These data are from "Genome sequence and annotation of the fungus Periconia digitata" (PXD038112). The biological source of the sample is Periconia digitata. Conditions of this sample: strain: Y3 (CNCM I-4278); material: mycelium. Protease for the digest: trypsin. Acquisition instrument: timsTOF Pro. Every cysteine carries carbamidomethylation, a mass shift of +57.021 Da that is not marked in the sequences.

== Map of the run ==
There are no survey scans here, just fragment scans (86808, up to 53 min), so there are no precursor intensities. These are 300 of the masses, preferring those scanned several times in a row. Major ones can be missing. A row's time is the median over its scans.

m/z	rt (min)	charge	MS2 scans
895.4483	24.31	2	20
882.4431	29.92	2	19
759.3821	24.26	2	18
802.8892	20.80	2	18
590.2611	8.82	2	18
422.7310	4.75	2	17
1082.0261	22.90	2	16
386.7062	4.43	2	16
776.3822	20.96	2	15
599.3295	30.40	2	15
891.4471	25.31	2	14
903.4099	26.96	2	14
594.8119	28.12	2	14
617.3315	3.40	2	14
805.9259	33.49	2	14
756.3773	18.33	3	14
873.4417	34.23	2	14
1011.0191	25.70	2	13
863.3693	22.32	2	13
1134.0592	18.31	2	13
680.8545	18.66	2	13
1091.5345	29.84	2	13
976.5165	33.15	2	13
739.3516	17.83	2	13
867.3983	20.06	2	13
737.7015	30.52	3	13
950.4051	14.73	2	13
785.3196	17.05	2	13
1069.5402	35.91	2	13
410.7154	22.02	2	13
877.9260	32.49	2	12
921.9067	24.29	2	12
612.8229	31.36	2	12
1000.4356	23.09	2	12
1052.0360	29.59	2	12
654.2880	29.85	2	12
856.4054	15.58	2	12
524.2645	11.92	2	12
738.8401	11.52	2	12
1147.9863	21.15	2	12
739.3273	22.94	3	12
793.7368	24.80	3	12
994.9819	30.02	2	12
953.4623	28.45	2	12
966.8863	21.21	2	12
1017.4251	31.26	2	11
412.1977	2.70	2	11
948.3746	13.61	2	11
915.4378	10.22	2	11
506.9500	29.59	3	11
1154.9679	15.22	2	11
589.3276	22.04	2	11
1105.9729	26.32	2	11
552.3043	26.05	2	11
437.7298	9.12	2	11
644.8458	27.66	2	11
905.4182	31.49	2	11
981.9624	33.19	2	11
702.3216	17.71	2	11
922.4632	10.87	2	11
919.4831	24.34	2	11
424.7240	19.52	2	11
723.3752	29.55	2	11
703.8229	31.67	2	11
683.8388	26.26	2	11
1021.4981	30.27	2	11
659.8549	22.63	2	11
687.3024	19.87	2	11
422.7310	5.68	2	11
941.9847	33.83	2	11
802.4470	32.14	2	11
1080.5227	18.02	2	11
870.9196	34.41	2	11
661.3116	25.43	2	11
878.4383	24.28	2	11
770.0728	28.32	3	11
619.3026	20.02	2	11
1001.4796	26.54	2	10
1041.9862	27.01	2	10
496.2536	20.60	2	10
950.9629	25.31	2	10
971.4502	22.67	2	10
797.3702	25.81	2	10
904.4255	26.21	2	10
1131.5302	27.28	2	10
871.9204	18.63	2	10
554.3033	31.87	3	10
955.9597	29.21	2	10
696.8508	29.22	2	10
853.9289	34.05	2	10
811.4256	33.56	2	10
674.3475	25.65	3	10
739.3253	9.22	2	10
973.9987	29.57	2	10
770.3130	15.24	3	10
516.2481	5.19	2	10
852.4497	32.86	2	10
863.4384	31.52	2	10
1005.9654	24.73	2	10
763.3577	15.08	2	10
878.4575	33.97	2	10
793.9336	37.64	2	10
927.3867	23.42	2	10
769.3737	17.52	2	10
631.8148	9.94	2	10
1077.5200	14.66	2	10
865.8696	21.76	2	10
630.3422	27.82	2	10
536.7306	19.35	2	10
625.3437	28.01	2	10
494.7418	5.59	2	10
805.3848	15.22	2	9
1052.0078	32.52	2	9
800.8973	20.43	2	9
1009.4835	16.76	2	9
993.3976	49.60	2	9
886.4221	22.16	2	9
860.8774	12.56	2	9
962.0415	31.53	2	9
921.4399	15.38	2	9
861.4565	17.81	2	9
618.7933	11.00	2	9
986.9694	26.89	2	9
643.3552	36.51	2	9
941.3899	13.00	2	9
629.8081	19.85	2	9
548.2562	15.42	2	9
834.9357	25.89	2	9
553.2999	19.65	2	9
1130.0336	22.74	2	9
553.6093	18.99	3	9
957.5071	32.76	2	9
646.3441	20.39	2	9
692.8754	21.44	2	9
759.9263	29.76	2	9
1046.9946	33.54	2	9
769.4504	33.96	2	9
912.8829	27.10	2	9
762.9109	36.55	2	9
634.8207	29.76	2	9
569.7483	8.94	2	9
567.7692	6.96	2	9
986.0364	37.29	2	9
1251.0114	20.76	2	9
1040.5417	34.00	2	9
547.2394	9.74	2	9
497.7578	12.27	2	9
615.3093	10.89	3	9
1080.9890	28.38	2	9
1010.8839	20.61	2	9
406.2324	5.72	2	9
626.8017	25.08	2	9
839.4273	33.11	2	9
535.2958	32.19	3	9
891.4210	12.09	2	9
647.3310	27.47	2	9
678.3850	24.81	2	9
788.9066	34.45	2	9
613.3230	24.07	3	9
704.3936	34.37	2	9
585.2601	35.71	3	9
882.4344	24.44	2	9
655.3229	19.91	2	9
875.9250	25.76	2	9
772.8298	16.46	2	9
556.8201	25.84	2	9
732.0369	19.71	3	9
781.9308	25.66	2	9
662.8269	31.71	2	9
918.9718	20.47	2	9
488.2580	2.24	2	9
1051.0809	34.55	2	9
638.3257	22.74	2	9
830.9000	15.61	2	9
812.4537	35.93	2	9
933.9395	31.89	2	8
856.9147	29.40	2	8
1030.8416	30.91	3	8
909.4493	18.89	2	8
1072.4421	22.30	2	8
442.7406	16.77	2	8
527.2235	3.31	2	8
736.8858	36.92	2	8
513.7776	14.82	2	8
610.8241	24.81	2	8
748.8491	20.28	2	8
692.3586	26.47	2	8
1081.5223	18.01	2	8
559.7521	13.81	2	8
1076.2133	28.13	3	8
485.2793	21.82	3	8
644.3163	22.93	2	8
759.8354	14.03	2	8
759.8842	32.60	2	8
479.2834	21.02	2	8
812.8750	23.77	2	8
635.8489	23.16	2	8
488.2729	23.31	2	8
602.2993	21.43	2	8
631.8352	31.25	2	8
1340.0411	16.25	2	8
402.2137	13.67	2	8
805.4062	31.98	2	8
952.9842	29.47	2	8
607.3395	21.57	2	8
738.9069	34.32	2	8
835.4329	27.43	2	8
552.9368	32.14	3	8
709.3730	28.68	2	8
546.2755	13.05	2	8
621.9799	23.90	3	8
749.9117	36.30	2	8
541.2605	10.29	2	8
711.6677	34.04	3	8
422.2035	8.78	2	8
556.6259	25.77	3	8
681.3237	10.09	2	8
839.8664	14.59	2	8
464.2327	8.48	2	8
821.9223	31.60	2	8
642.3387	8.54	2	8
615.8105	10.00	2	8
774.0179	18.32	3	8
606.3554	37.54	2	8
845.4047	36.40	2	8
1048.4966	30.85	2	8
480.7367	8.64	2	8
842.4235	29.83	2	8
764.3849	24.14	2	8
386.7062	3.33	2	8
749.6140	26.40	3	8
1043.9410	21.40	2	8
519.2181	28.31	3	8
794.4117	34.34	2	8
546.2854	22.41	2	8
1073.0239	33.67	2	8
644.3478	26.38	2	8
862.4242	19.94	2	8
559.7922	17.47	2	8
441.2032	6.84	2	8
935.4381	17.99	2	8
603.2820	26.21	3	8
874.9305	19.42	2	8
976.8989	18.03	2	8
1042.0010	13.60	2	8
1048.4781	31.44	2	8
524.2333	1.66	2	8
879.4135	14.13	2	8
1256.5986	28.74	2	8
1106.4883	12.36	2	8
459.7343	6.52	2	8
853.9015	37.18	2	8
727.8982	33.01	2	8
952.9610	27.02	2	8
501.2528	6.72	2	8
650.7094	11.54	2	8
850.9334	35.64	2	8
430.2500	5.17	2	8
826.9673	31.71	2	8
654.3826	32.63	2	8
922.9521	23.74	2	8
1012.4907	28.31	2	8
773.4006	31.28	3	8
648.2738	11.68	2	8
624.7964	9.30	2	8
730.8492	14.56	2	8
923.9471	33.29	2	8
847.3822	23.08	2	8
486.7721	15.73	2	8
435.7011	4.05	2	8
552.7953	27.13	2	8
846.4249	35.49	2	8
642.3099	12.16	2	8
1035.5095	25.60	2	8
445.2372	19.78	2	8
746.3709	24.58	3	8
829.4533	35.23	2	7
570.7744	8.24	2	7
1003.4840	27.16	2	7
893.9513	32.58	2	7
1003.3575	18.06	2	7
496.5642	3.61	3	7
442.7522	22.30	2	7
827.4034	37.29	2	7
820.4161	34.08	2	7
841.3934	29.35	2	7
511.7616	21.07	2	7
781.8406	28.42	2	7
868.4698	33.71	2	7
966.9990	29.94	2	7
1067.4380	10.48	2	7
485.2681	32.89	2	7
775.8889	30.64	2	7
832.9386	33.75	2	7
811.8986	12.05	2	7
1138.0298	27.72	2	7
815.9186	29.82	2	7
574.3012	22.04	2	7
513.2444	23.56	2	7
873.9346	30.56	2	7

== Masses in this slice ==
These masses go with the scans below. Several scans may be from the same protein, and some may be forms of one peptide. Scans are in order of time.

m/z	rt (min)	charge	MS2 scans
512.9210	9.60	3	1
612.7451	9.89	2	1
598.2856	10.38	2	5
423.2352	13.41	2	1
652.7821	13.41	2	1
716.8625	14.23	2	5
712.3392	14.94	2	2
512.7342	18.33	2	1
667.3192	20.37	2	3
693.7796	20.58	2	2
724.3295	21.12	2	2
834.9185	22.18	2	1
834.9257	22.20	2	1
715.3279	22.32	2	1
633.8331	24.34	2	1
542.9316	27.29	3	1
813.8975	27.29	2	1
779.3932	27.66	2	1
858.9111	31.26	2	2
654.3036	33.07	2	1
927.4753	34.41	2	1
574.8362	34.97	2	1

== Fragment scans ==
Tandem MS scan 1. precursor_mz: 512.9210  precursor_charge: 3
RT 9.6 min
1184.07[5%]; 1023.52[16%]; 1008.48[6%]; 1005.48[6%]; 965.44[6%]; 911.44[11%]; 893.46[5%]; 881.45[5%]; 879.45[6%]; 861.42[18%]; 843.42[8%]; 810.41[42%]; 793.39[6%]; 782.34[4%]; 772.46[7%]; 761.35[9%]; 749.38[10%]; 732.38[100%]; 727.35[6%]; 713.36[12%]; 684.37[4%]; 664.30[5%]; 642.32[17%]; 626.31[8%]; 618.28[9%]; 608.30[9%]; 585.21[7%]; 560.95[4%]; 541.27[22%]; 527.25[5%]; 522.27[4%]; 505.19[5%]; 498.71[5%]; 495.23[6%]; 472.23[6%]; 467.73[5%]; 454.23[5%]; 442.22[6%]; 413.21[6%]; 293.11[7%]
Identified fragments: y8 (810.41), y5 (541.27), y6 (642.32), y7 (713.36), b7-H2O (608.30), b7 (626.31), y3 (413.21), b8 (727.35), y8-NH3 (793.39), y9-H2O (893.46), b6 (527.25)
Best match: SPAPSSVTPATGAHEK (0.90)

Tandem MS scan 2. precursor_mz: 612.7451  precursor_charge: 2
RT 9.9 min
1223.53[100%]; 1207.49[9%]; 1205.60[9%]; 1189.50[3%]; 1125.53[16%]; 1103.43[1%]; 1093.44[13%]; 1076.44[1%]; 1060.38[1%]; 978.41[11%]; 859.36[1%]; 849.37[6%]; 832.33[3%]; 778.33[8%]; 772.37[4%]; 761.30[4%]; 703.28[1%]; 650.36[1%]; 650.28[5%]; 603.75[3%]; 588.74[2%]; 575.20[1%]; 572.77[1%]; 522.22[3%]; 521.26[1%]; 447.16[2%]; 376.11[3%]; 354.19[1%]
Identified fragments: y9 (1093.44), y8 (978.41), y6 (778.33), y7 (849.37), y5 (650.28), y6-NH3 (761.30), precursor-H2O^2+ (603.75), b7 (832.33), y4 (522.22), b3 (376.11), b4 (447.16), b5 (575.20), b6 (703.28), b9-H2O (1060.38)
Best match: MDEAQQEMDK (0.99)

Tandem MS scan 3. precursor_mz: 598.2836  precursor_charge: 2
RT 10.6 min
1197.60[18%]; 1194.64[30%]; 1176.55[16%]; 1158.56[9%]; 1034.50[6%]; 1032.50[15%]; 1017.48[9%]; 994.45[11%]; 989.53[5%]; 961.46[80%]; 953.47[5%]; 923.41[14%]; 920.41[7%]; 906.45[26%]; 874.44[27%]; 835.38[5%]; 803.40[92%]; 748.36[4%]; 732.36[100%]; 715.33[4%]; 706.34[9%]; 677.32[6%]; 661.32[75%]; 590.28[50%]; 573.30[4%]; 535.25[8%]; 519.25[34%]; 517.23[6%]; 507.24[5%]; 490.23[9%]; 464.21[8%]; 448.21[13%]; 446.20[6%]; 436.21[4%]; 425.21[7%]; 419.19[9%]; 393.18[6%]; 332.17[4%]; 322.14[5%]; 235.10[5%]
Identified fragments: y8 (732.36), y9 (803.40), y11 (961.46), y7 (661.32), y6 (590.28), y5 (519.25), y10 (874.44), y12 (1032.50), y4 (448.21), b5 (464.21), b6 (535.25), b8 (677.32), b4 (393.18), b5-H2O (446.20), b3 (322.14), b9 (748.36), a5 (436.21), y8-NH3 (715.33)
Best match: YASAAAAAAASDR (0.99)

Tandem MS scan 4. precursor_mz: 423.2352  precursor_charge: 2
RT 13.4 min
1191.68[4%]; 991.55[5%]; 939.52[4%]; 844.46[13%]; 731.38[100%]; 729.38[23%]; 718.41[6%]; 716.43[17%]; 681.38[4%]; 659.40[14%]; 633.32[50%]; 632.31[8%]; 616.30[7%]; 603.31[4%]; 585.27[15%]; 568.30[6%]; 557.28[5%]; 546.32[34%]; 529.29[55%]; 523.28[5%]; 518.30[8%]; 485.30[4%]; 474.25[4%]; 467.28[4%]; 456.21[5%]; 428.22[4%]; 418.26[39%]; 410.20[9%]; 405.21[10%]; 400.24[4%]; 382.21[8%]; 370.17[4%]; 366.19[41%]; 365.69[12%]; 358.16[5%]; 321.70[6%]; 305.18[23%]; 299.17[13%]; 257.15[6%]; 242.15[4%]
Identified fragments: y5-NH3 (529.29), y4 (418.26), y5 (546.32), y3 (305.18), y7 (716.43), y6 (659.40), int. GLQ (299.17), b4-H2O (410.20), y6-NH3^2+ (321.70), b5-H2O (523.28), b4 (428.22)
Best match: EGLQLASK (0.95)

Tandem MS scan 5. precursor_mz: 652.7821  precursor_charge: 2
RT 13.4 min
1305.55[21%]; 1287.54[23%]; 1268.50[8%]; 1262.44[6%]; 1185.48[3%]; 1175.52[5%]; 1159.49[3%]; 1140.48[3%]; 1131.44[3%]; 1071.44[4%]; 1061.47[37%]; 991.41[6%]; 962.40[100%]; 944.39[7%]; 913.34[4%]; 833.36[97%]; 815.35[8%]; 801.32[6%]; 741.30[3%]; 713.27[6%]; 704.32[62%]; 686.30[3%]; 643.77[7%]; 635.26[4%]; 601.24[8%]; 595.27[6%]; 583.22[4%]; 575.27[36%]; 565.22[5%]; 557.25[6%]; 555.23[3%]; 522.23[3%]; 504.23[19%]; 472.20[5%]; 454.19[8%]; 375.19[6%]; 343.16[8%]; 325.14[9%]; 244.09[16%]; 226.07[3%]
Identified fragments: y8 (962.40), y7 (833.36), y6 (704.32), y9 (1061.47), y5 (575.27), y4 (504.23), b2 (244.09), b3-H2O (325.14), b5 (601.24), b3 (343.16), b4-H2O (454.19), y7-H2O (815.35), precursor-H2O^2+ (643.77), y8-H2O (944.39), b6-NH3 (713.27), y3 (375.19), b7 (801.32), y10 (1175.52), b4 (472.20), b5-H2O (583.22), b8-NH3 (913.34), y9-H2O^2+ (522.23), y6-H2O (686.30)
Best match: ENVEEEAEEAR (0.99)

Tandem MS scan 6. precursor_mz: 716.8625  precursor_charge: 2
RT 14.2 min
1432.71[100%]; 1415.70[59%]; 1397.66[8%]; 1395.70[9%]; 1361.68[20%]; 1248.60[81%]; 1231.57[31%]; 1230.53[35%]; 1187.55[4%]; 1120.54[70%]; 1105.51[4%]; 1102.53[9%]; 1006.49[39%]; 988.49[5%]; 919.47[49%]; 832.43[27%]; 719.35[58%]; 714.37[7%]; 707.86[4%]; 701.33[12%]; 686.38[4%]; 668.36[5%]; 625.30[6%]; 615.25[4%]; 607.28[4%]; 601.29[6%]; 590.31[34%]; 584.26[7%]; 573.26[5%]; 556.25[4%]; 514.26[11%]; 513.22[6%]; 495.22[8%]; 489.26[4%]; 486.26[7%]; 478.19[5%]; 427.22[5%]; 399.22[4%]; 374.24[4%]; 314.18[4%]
Identified fragments: y11 (1248.60), y10 (1120.54), y6 (719.35), y8 (919.47), y9 (1006.49), y5 (590.31), y11-NH3 (1231.57), y7 (832.43), y12 (1361.68), y6-H2O (701.33), b5 (514.26), y10-H2O (1102.53), b6-NH3 (584.26), b7 (714.37), b6 (601.29), b4 (427.22), y9-H2O (988.49), a7 (686.38), y4 (489.26), b11 (1187.55), y3 (374.24), precursor-H2O^2+ (707.86)
Best match: ALQNSSIETDQVK (0.99)

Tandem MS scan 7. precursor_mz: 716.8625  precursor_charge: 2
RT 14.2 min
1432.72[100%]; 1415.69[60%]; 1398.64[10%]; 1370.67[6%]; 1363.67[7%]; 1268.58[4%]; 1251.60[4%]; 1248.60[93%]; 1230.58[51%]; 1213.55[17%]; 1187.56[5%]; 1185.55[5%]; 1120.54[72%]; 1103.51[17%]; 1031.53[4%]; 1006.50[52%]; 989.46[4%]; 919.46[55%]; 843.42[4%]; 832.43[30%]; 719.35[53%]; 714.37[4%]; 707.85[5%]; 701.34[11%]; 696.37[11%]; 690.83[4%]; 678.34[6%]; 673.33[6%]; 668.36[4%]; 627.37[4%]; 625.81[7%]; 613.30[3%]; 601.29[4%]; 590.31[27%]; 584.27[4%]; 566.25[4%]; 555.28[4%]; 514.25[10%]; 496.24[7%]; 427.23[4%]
The same precursor as scan 6 and at about the same time. Shared peaks include that scan's b11, y5, y6, y7, y8, y9, y10 and y11.
Identified fragments: precursor (1432.72), y11 (1248.60), y10 (1120.54), y8 (919.46), y6 (719.35), y9 (1006.50), y11-H2O (1230.58), y7 (832.43), y5 (590.31), y10-NH3 (1103.51), y6-H2O (701.34), b7-H2O (696.37), b5 (514.25), b5-H2O (496.24), b11 (1187.56), precursor-H2O^2+ (707.85), b6 (601.29), b7 (714.37), y9-NH3 (989.46), b6-NH3 (584.27), b8 (843.42), b12-H2O (1268.58), b4 (427.23)
Best match: ALQNSSIETDQVK (0.99)

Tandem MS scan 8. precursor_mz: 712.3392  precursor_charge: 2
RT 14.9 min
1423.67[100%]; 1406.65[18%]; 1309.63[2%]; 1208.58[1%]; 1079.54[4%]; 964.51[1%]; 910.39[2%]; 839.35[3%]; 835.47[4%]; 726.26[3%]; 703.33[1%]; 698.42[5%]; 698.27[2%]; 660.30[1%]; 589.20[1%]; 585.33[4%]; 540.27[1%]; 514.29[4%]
Identified fragments: precursor (1423.67), y6 (698.42), y5 (585.33), y4 (514.29), y7 (835.47), y9 (1079.54), b7 (839.35), b6 (726.26), b8 (910.39), y11 (1309.63), a6 (698.27), y10 (1208.58), y8 (964.51), b5 (589.20), precursor-H2O^2+ (703.33), y9^2+ (540.27)
Best match: NTEDEHLAPLER (0.99)

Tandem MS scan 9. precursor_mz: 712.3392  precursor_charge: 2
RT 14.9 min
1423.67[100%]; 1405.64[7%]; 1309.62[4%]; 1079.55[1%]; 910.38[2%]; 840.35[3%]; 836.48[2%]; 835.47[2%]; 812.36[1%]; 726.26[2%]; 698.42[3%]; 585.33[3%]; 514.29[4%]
Same precursor as scan 8 and at about the same time. Shared peaks include scan 8's b6, b8, y4, y5, y6, y7, y9 and y11.
Identified fragments: precursor (1423.67), y4 (514.29), y11 (1309.62), y6 (698.42), y5 (585.33), b8 (910.38), b6 (726.26), y7 (835.47), y9 (1079.55)
Best match: NTEDEHLAPLER (0.99)

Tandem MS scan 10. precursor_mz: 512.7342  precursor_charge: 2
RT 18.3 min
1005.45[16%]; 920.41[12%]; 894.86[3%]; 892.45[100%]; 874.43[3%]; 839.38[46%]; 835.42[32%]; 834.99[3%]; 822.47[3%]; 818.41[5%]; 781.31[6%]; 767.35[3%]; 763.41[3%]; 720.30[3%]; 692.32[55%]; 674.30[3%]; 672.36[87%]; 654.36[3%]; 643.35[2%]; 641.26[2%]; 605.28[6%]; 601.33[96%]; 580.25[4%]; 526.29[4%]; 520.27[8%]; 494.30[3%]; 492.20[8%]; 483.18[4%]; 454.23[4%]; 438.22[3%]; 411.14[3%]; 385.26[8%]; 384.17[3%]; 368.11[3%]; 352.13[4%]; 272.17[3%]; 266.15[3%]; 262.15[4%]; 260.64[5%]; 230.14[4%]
Identified fragments: y6 (692.32), y7 (839.38), y5 (605.28), y2 (262.15), y6-H2O (674.30)
Best match: NAFSLDDSR (0.75)

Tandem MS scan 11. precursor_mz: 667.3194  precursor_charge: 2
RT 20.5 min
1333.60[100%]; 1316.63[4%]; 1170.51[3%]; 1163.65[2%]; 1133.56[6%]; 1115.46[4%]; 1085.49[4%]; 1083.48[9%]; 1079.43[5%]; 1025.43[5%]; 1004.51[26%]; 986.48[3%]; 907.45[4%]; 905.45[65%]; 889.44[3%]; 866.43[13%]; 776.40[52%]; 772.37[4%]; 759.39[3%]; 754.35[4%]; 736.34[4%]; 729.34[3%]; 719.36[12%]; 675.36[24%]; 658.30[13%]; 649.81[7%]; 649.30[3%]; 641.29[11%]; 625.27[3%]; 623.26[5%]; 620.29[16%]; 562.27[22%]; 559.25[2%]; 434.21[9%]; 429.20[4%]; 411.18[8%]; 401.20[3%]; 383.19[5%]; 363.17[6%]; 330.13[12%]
Identified fragments: y8 (905.45), y7 (776.40), y9 (1004.51), y6 (675.36), y5 (562.27), b3 (330.13), y4 (434.21), b4-H2O (411.18), y10 (1133.56), b4 (429.20), b7 (772.37), b7-H2O (754.35), a4 (401.20)
Best match: EAEVETLQAGMR (0.99)

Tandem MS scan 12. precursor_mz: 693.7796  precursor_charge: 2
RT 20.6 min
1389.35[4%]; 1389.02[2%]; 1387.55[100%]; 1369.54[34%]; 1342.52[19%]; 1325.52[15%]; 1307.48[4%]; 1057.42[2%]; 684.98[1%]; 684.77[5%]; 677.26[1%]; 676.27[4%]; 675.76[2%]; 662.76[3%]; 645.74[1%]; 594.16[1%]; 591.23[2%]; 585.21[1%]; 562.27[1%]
Identified fragments: precursor-H2O^2+ (684.77), y9 (1057.42), y5 (562.27)
Best match: EAEVETLQAGMR with an iron(III) ion in place of three protons (+52.911 Da) (unlocalised) (0.40)

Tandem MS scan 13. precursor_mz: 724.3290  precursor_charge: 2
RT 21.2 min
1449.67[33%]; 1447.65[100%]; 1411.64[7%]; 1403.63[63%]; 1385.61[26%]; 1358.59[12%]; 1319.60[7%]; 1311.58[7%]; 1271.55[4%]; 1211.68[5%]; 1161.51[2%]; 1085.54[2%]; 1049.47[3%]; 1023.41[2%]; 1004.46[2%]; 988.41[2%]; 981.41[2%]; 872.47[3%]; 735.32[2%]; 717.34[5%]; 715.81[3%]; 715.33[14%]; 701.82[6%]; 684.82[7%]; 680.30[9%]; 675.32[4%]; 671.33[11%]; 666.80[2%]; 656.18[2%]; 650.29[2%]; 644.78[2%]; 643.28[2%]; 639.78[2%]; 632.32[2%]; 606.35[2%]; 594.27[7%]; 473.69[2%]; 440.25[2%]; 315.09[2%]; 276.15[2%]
Identified fragments: none
Best match: no confident match

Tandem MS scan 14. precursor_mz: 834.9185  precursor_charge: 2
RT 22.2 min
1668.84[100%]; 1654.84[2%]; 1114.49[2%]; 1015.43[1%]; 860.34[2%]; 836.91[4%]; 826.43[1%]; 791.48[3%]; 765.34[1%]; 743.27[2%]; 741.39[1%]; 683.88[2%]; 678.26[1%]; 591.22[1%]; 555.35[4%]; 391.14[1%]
Identified fragments: precursor (1668.84), y5 (555.35), y7 (791.48), b9-H2O (860.34), b11 (1114.49), b7 (678.26), b6 (591.22), precursor-NH3^2+ (826.43), b10 (1015.43), b4 (391.14)
Best match: TSDSEASTVHVPLVAR (0.90)

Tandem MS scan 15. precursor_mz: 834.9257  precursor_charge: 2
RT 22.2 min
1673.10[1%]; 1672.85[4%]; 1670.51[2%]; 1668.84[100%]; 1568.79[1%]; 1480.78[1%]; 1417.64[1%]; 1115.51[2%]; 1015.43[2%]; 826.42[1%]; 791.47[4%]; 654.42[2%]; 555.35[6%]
The same precursor as scan 14 and at about the same time. Recurring here: that scan's b10, y5 and y7.
Identified fragments: precursor (1668.84), y5 (555.35), y7 (791.47), b10 (1015.43), y6 (654.42), precursor-NH3^2+ (826.42), y14 (1480.78)
Best match: TSDSEASTVHVPLVAR (0.90)

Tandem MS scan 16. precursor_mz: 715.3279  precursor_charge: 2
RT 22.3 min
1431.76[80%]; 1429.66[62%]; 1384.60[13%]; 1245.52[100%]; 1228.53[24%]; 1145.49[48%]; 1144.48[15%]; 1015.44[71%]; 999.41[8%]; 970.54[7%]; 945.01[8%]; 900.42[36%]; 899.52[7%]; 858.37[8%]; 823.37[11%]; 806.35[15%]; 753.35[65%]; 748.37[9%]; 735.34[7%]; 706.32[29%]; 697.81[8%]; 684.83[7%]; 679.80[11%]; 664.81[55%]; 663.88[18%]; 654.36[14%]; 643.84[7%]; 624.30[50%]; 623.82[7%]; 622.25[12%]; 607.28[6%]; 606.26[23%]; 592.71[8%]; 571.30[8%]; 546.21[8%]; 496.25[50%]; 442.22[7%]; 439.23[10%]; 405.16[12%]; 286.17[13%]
Identified fragments: y10 (1245.52), y8 (1015.44), y6 (753.35), y5 (624.30), y4 (496.25), y7 (900.42), precursor-H2O^2+ (706.32), b7 (806.35), y9 (1144.48), b3 (286.17), y11^2+ (679.80), y3 (439.23), y6-H2O (735.34), y5-NH3 (607.28)
Best match: AITEDFEQGTYR (0.99)

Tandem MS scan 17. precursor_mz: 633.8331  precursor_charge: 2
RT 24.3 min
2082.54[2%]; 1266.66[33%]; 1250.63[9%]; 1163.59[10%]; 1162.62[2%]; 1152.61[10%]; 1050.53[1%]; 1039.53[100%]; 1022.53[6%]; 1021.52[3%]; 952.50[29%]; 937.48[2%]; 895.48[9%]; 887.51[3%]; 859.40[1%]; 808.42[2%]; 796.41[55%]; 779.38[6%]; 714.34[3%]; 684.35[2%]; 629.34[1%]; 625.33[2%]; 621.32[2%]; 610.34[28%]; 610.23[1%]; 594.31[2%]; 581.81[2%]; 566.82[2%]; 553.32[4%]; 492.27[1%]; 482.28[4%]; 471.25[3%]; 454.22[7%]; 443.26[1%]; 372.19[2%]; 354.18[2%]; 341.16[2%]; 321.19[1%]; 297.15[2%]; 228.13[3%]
Identified fragments: y10 (1039.53), y7 (796.41), precursor (1266.66), y9 (952.50), y6 (610.34), y11 (1152.61), y8 (895.48), b5-NH3 (454.22), y7-NH3 (779.38), y4 (482.28), y5 (553.32), y10-H2O (1021.52), b5 (471.25), b7 (714.34), b2 (228.13), b4 (372.19), b3-H2O (297.15), a5 (443.26)
Best match: NISGVWGALHGR (0.99)

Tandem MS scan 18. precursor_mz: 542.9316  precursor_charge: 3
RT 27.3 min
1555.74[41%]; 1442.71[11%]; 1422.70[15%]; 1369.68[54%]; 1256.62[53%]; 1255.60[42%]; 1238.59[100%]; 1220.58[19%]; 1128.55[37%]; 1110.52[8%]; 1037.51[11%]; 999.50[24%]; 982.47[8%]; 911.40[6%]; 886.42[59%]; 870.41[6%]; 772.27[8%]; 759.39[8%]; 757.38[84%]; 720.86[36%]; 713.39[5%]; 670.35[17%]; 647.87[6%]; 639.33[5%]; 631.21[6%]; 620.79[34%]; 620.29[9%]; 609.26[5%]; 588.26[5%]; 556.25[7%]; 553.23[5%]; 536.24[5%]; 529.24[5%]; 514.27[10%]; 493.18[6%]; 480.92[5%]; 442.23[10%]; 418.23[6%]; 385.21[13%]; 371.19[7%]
Identified fragments: y11-H2O (1238.59), y7 (757.38), y8 (886.42), y12 (1369.68), y11 (1256.62), y14 (1555.74), y10 (1128.55), y13^2+ (720.86), y9 (999.50), y6 (670.35), y13-H2O (1422.70), y3 (385.21), y11-NH3^2+ (620.29), y10-H2O (1110.52), y9-NH3 (982.47), b4 (371.19), b8 (870.41), y13^3+ (480.92)
Best match: ADAIQELESGVETHK (0.99)

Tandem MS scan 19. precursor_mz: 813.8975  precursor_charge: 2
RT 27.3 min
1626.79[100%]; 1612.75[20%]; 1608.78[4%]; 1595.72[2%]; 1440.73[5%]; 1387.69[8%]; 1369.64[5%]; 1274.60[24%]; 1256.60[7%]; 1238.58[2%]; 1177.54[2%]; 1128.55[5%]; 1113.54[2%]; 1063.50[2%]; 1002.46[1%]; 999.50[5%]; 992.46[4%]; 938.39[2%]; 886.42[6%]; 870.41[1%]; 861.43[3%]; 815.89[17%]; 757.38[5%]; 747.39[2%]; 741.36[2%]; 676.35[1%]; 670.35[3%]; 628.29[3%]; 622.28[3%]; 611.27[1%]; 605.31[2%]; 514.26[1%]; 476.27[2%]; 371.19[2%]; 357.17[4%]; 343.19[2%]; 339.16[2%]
The same neutral mass as scan 18, at another charge and at about the same time. Recurring here: that scan's b4, b8, y6, y7, y8, y9, y10 and y11.
Identified fragments: precursor (1626.79), y11 (1256.60), y8 (886.42), y13 (1440.73), y9 (999.50), y7 (757.38), y10 (1128.55), y6 (670.35), b6 (628.29), y11-H2O (1238.58), b7 (741.36), b11 (1113.54), a4 (343.19), b4 (371.19), b8 (870.41), y12-H2O^2+ (676.35), b6-NH3 (611.27), y4 (514.26)
Best match: ADAIQELESGVETHK (0.99)

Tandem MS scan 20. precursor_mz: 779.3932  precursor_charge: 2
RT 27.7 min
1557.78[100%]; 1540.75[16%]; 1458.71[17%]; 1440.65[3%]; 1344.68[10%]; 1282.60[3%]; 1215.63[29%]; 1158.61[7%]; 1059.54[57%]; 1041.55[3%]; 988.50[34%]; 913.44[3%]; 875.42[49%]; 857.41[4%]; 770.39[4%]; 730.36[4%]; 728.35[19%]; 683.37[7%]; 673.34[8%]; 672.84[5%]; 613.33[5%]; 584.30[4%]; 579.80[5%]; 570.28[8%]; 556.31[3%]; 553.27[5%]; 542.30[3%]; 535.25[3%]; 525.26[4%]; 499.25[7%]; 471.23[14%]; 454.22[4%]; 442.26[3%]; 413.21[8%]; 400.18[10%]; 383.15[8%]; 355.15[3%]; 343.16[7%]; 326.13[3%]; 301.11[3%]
Identified fragments: precursor (1557.78), y9 (1059.54), y7 (875.42), y8 (988.50), y11 (1215.63), y6 (728.35), y13 (1458.71), y12 (1344.68), b4 (400.18), y12^2+ M+1 (673.34), b4-NH3 (383.15), b6 (570.28), y3 (413.21), b3 (343.16), b5 (499.25), b7 (683.37), y10 (1158.61), y12^2+ (672.84), y5 (613.33), y10^2+ (579.80), y7-H2O (857.41), precursor-H2O^2+ (770.39), int. NEG (301.11), b3-NH3 (326.13)
Best match: VNEGVAIFDSIHEK (0.99)

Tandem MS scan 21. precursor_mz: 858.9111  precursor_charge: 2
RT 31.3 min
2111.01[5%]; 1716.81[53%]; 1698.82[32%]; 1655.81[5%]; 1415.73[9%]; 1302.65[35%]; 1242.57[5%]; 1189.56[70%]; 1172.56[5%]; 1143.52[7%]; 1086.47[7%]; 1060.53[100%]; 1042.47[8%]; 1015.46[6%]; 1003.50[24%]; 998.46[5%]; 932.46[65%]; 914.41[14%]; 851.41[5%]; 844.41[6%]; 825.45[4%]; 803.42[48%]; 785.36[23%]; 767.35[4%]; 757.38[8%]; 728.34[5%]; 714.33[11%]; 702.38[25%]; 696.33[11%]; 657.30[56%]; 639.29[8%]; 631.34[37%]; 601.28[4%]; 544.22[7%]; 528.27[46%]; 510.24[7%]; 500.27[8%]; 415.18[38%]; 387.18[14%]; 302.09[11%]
Identified fragments: y12 (1060.53), y13 (1189.56), y10 (932.46), b6 (657.30), precursor (1716.81), y9 (803.42), b5 (528.27), b4 (415.18), y7 (631.34), y14 (1302.65), y8 (702.38), y11 (1003.50), b8 (785.36), b9 (914.41), b7 (714.33), b3 (302.09), y15 (1415.73), y16-NH3^2+ (757.38), a5 (500.27), b6-H2O (639.29), b12 (1143.52), b11 (1086.47), b10 (1015.46), y13-NH3 (1172.56), b13 (1242.57), b8-H2O (767.35)
Best match: DADLLEGAETAGVDAAAK (0.99)

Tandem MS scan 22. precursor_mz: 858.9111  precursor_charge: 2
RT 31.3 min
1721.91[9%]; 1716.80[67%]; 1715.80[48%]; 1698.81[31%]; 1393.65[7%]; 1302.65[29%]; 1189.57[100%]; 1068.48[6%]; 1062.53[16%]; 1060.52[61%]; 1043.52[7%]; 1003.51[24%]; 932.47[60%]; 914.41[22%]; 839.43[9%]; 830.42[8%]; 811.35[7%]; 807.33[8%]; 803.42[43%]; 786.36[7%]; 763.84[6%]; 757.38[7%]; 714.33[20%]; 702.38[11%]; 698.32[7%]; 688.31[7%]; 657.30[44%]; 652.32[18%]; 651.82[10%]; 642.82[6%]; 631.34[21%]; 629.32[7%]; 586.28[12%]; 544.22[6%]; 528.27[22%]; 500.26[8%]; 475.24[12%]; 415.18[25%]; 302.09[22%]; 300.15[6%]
Same precursor as scan 21 and at about the same time. Recurring here: that scan's y7, y8, y9, y10, y11, y12, y13 and y14.
Identified fragments: y13 (1189.57), y12 (1060.52), y10 (932.47), b6 (657.30), y9 (803.42), y14 (1302.65), b4 (415.18), y11 (1003.51), b5 (528.27), b9 (914.41), b3 (302.09), y7 (631.34), b7 (714.33), y13-H2O^2+ (586.28), y5 (475.24), y8 (702.38), y14^2+ (651.82), y12-NH3 (1043.52), y16-NH3^2+ (757.38), y14-H2O^2+ (642.82), b11-H2O (1068.48), int. ADL (300.15)
Best match: DADLLEGAETAGVDAAAK (0.99)

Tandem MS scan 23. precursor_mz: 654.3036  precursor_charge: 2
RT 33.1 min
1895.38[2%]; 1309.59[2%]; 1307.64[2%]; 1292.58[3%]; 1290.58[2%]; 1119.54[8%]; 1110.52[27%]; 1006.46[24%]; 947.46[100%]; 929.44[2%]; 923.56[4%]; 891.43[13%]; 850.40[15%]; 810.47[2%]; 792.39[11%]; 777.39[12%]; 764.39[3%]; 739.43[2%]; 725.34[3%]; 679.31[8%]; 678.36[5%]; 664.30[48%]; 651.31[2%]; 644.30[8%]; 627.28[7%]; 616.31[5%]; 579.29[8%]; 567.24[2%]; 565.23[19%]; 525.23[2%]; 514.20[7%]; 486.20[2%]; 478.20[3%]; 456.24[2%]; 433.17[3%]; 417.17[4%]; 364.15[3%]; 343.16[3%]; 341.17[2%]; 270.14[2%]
Identified fragments: y6 (664.30), y9 (1006.46), y5 (565.23), y8 (891.43), y7 (777.39), y10 (1119.54), b6 (644.30), b6-NH3 (627.28), b5-NH3 (514.20), a6 (616.31), y4 (478.20), int. LDN (343.16)
Best match: GMLDNIVSDGMR (0.99)

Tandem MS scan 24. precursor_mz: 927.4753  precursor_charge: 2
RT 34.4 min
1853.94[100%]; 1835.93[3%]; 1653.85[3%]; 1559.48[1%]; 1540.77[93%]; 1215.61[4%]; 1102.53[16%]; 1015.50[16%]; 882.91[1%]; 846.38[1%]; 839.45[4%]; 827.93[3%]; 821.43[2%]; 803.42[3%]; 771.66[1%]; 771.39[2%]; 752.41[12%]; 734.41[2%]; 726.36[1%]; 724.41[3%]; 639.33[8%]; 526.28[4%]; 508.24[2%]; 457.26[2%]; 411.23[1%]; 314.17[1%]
Identified fragments: precursor (1853.94), y16 (1540.77), y12 (1102.53), y11 (1015.50), b7 (752.41), b6 (639.33), int. PDLLS (526.28), y13 (1215.61), b8 (839.45), y17 (1653.85), y9 (803.42), b8-H2O (821.43), b5-H2O (508.24), b7-H2O (734.41), b3 (314.17)
Best match: EAIPDLLSPDGGASVGEVK (0.90)

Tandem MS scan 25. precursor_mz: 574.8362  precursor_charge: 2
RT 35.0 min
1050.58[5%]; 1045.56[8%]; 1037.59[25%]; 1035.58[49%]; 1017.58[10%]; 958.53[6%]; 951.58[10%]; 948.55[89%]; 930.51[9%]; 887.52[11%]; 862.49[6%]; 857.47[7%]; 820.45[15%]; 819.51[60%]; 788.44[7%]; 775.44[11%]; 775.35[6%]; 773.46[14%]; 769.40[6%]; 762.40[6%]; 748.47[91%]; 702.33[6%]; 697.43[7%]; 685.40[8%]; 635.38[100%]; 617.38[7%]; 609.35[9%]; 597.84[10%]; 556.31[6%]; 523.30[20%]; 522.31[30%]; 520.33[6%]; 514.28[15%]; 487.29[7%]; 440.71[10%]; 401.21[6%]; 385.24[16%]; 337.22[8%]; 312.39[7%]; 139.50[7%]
Identified fragments: y5 (635.38), y6 (748.47), y8 (948.55), y7 (819.51), y9 (1035.58), y4 (522.31), b8 (887.52), y9-H2O (1017.58), b6-H2O (609.35), y5-H2O (617.38)
Best match: ISEALLFLSR (0.99)

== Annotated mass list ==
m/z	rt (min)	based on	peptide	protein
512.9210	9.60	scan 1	SPAPSSVTPATGAHEK	General negative regulator of transcription subunit (A0A9W4UWW3)
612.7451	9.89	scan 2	MDEAQQEMDK	Rab-GAP TBC domain-containing protein (A0A9W4USN5)
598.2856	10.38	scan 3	YASAAAAAAASDR	General negative regulator of transcription subunit (A0A9W4UWW3)
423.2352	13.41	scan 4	EGLQLASK	General negative regulator of transcription subunit (A0A9W4UWW3)
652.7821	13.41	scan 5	ENVEEEAEEAR	MFS general substrate transporter (A0A9W4UEY5)
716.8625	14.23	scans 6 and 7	ALQNSSIETDQVK	General negative regulator of transcription subunit (A0A9W4UWW3)
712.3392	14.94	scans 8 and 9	NTEDEHLAPLER	Rab-GAP TBC domain-containing protein (A0A9W4USN5)
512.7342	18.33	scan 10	NAFSLDDSR (uncertain)	Uncharacterized protein (A0A9W4XF08), if the peptide is right
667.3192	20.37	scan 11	EAEVETLQAGMR	General negative regulator of transcription subunit (A0A9W4UWW3)
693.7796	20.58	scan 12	EAEVETLQAGMR plus an iron(III) ion in place of three protons (+52.911 Da), site not determined (only a guess)	General negative regulator of transcription subunit (A0A9W4UWW3), if the peptide is right
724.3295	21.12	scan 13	no label	-
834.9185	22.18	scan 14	TSDSEASTVHVPLVAR	Uncharacterized protein (A0A9W4XF08)
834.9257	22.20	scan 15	TSDSEASTVHVPLVAR	Uncharacterized protein (A0A9W4XF08)
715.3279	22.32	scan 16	AITEDFEQGTYR	General negative regulator of transcription subunit (A0A9W4UWW3)
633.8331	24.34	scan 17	NISGVWGALHGR	MFS general substrate transporter (A0A9W4UEY5)
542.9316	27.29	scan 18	ADAIQELESGVETHK	General negative regulator of transcription subunit (A0A9W4UWW3)
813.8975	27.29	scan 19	ADAIQELESGVETHK	General negative regulator of transcription subunit (A0A9W4UWW3)
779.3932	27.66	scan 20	VNEGVAIFDSIHEK	General negative regulator of transcription subunit (A0A9W4UWW3)
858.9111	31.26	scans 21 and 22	DADLLEGAETAGVDAAAK	Rab-GAP TBC domain-containing protein (A0A9W4USN5)
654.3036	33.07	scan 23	GMLDNIVSDGMR	Rab-GAP TBC domain-containing protein (A0A9W4USN5)
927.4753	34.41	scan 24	EAIPDLLSPDGGASVGEVK	Rab-GAP TBC domain-containing protein (A0A9W4USN5)
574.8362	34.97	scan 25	ISEALLFLSR	Rab-GAP TBC domain-containing protein (A0A9W4USN5)

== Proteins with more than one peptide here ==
- Scans 1, 3, 4, 6, 7, 11, 16, 18, 19 and 20: 8 peptides of General negative regulator of transcription subunit (PDIGIT_LOCUS15623, A0A9W4UWW3). These scans cover residues 17-30, 105-112, 142-153, 162-176, 188-200, 330-342, 401-416 and 594-605 of its 632 residues. Scan 12 may belong here too.
- Scans 2, 8, 9, 21, 22, 23, 24 and 25: 6 peptides of Rab-GAP TBC domain-containing protein (PDIGIT_LOCUS14300, A0A9W4USN5). These scans cover residues 774-783, 886-897, 1009-1020, 1029-1038 and 1057-1093 of its 1112 residues.
- Scans 5 and 17: 2 peptides of MFS general substrate transporter (PDIGIT_LOCUS7760, A0A9W4UEY5). These scans cover residues 330-341 and 540-550 of its 584 residues.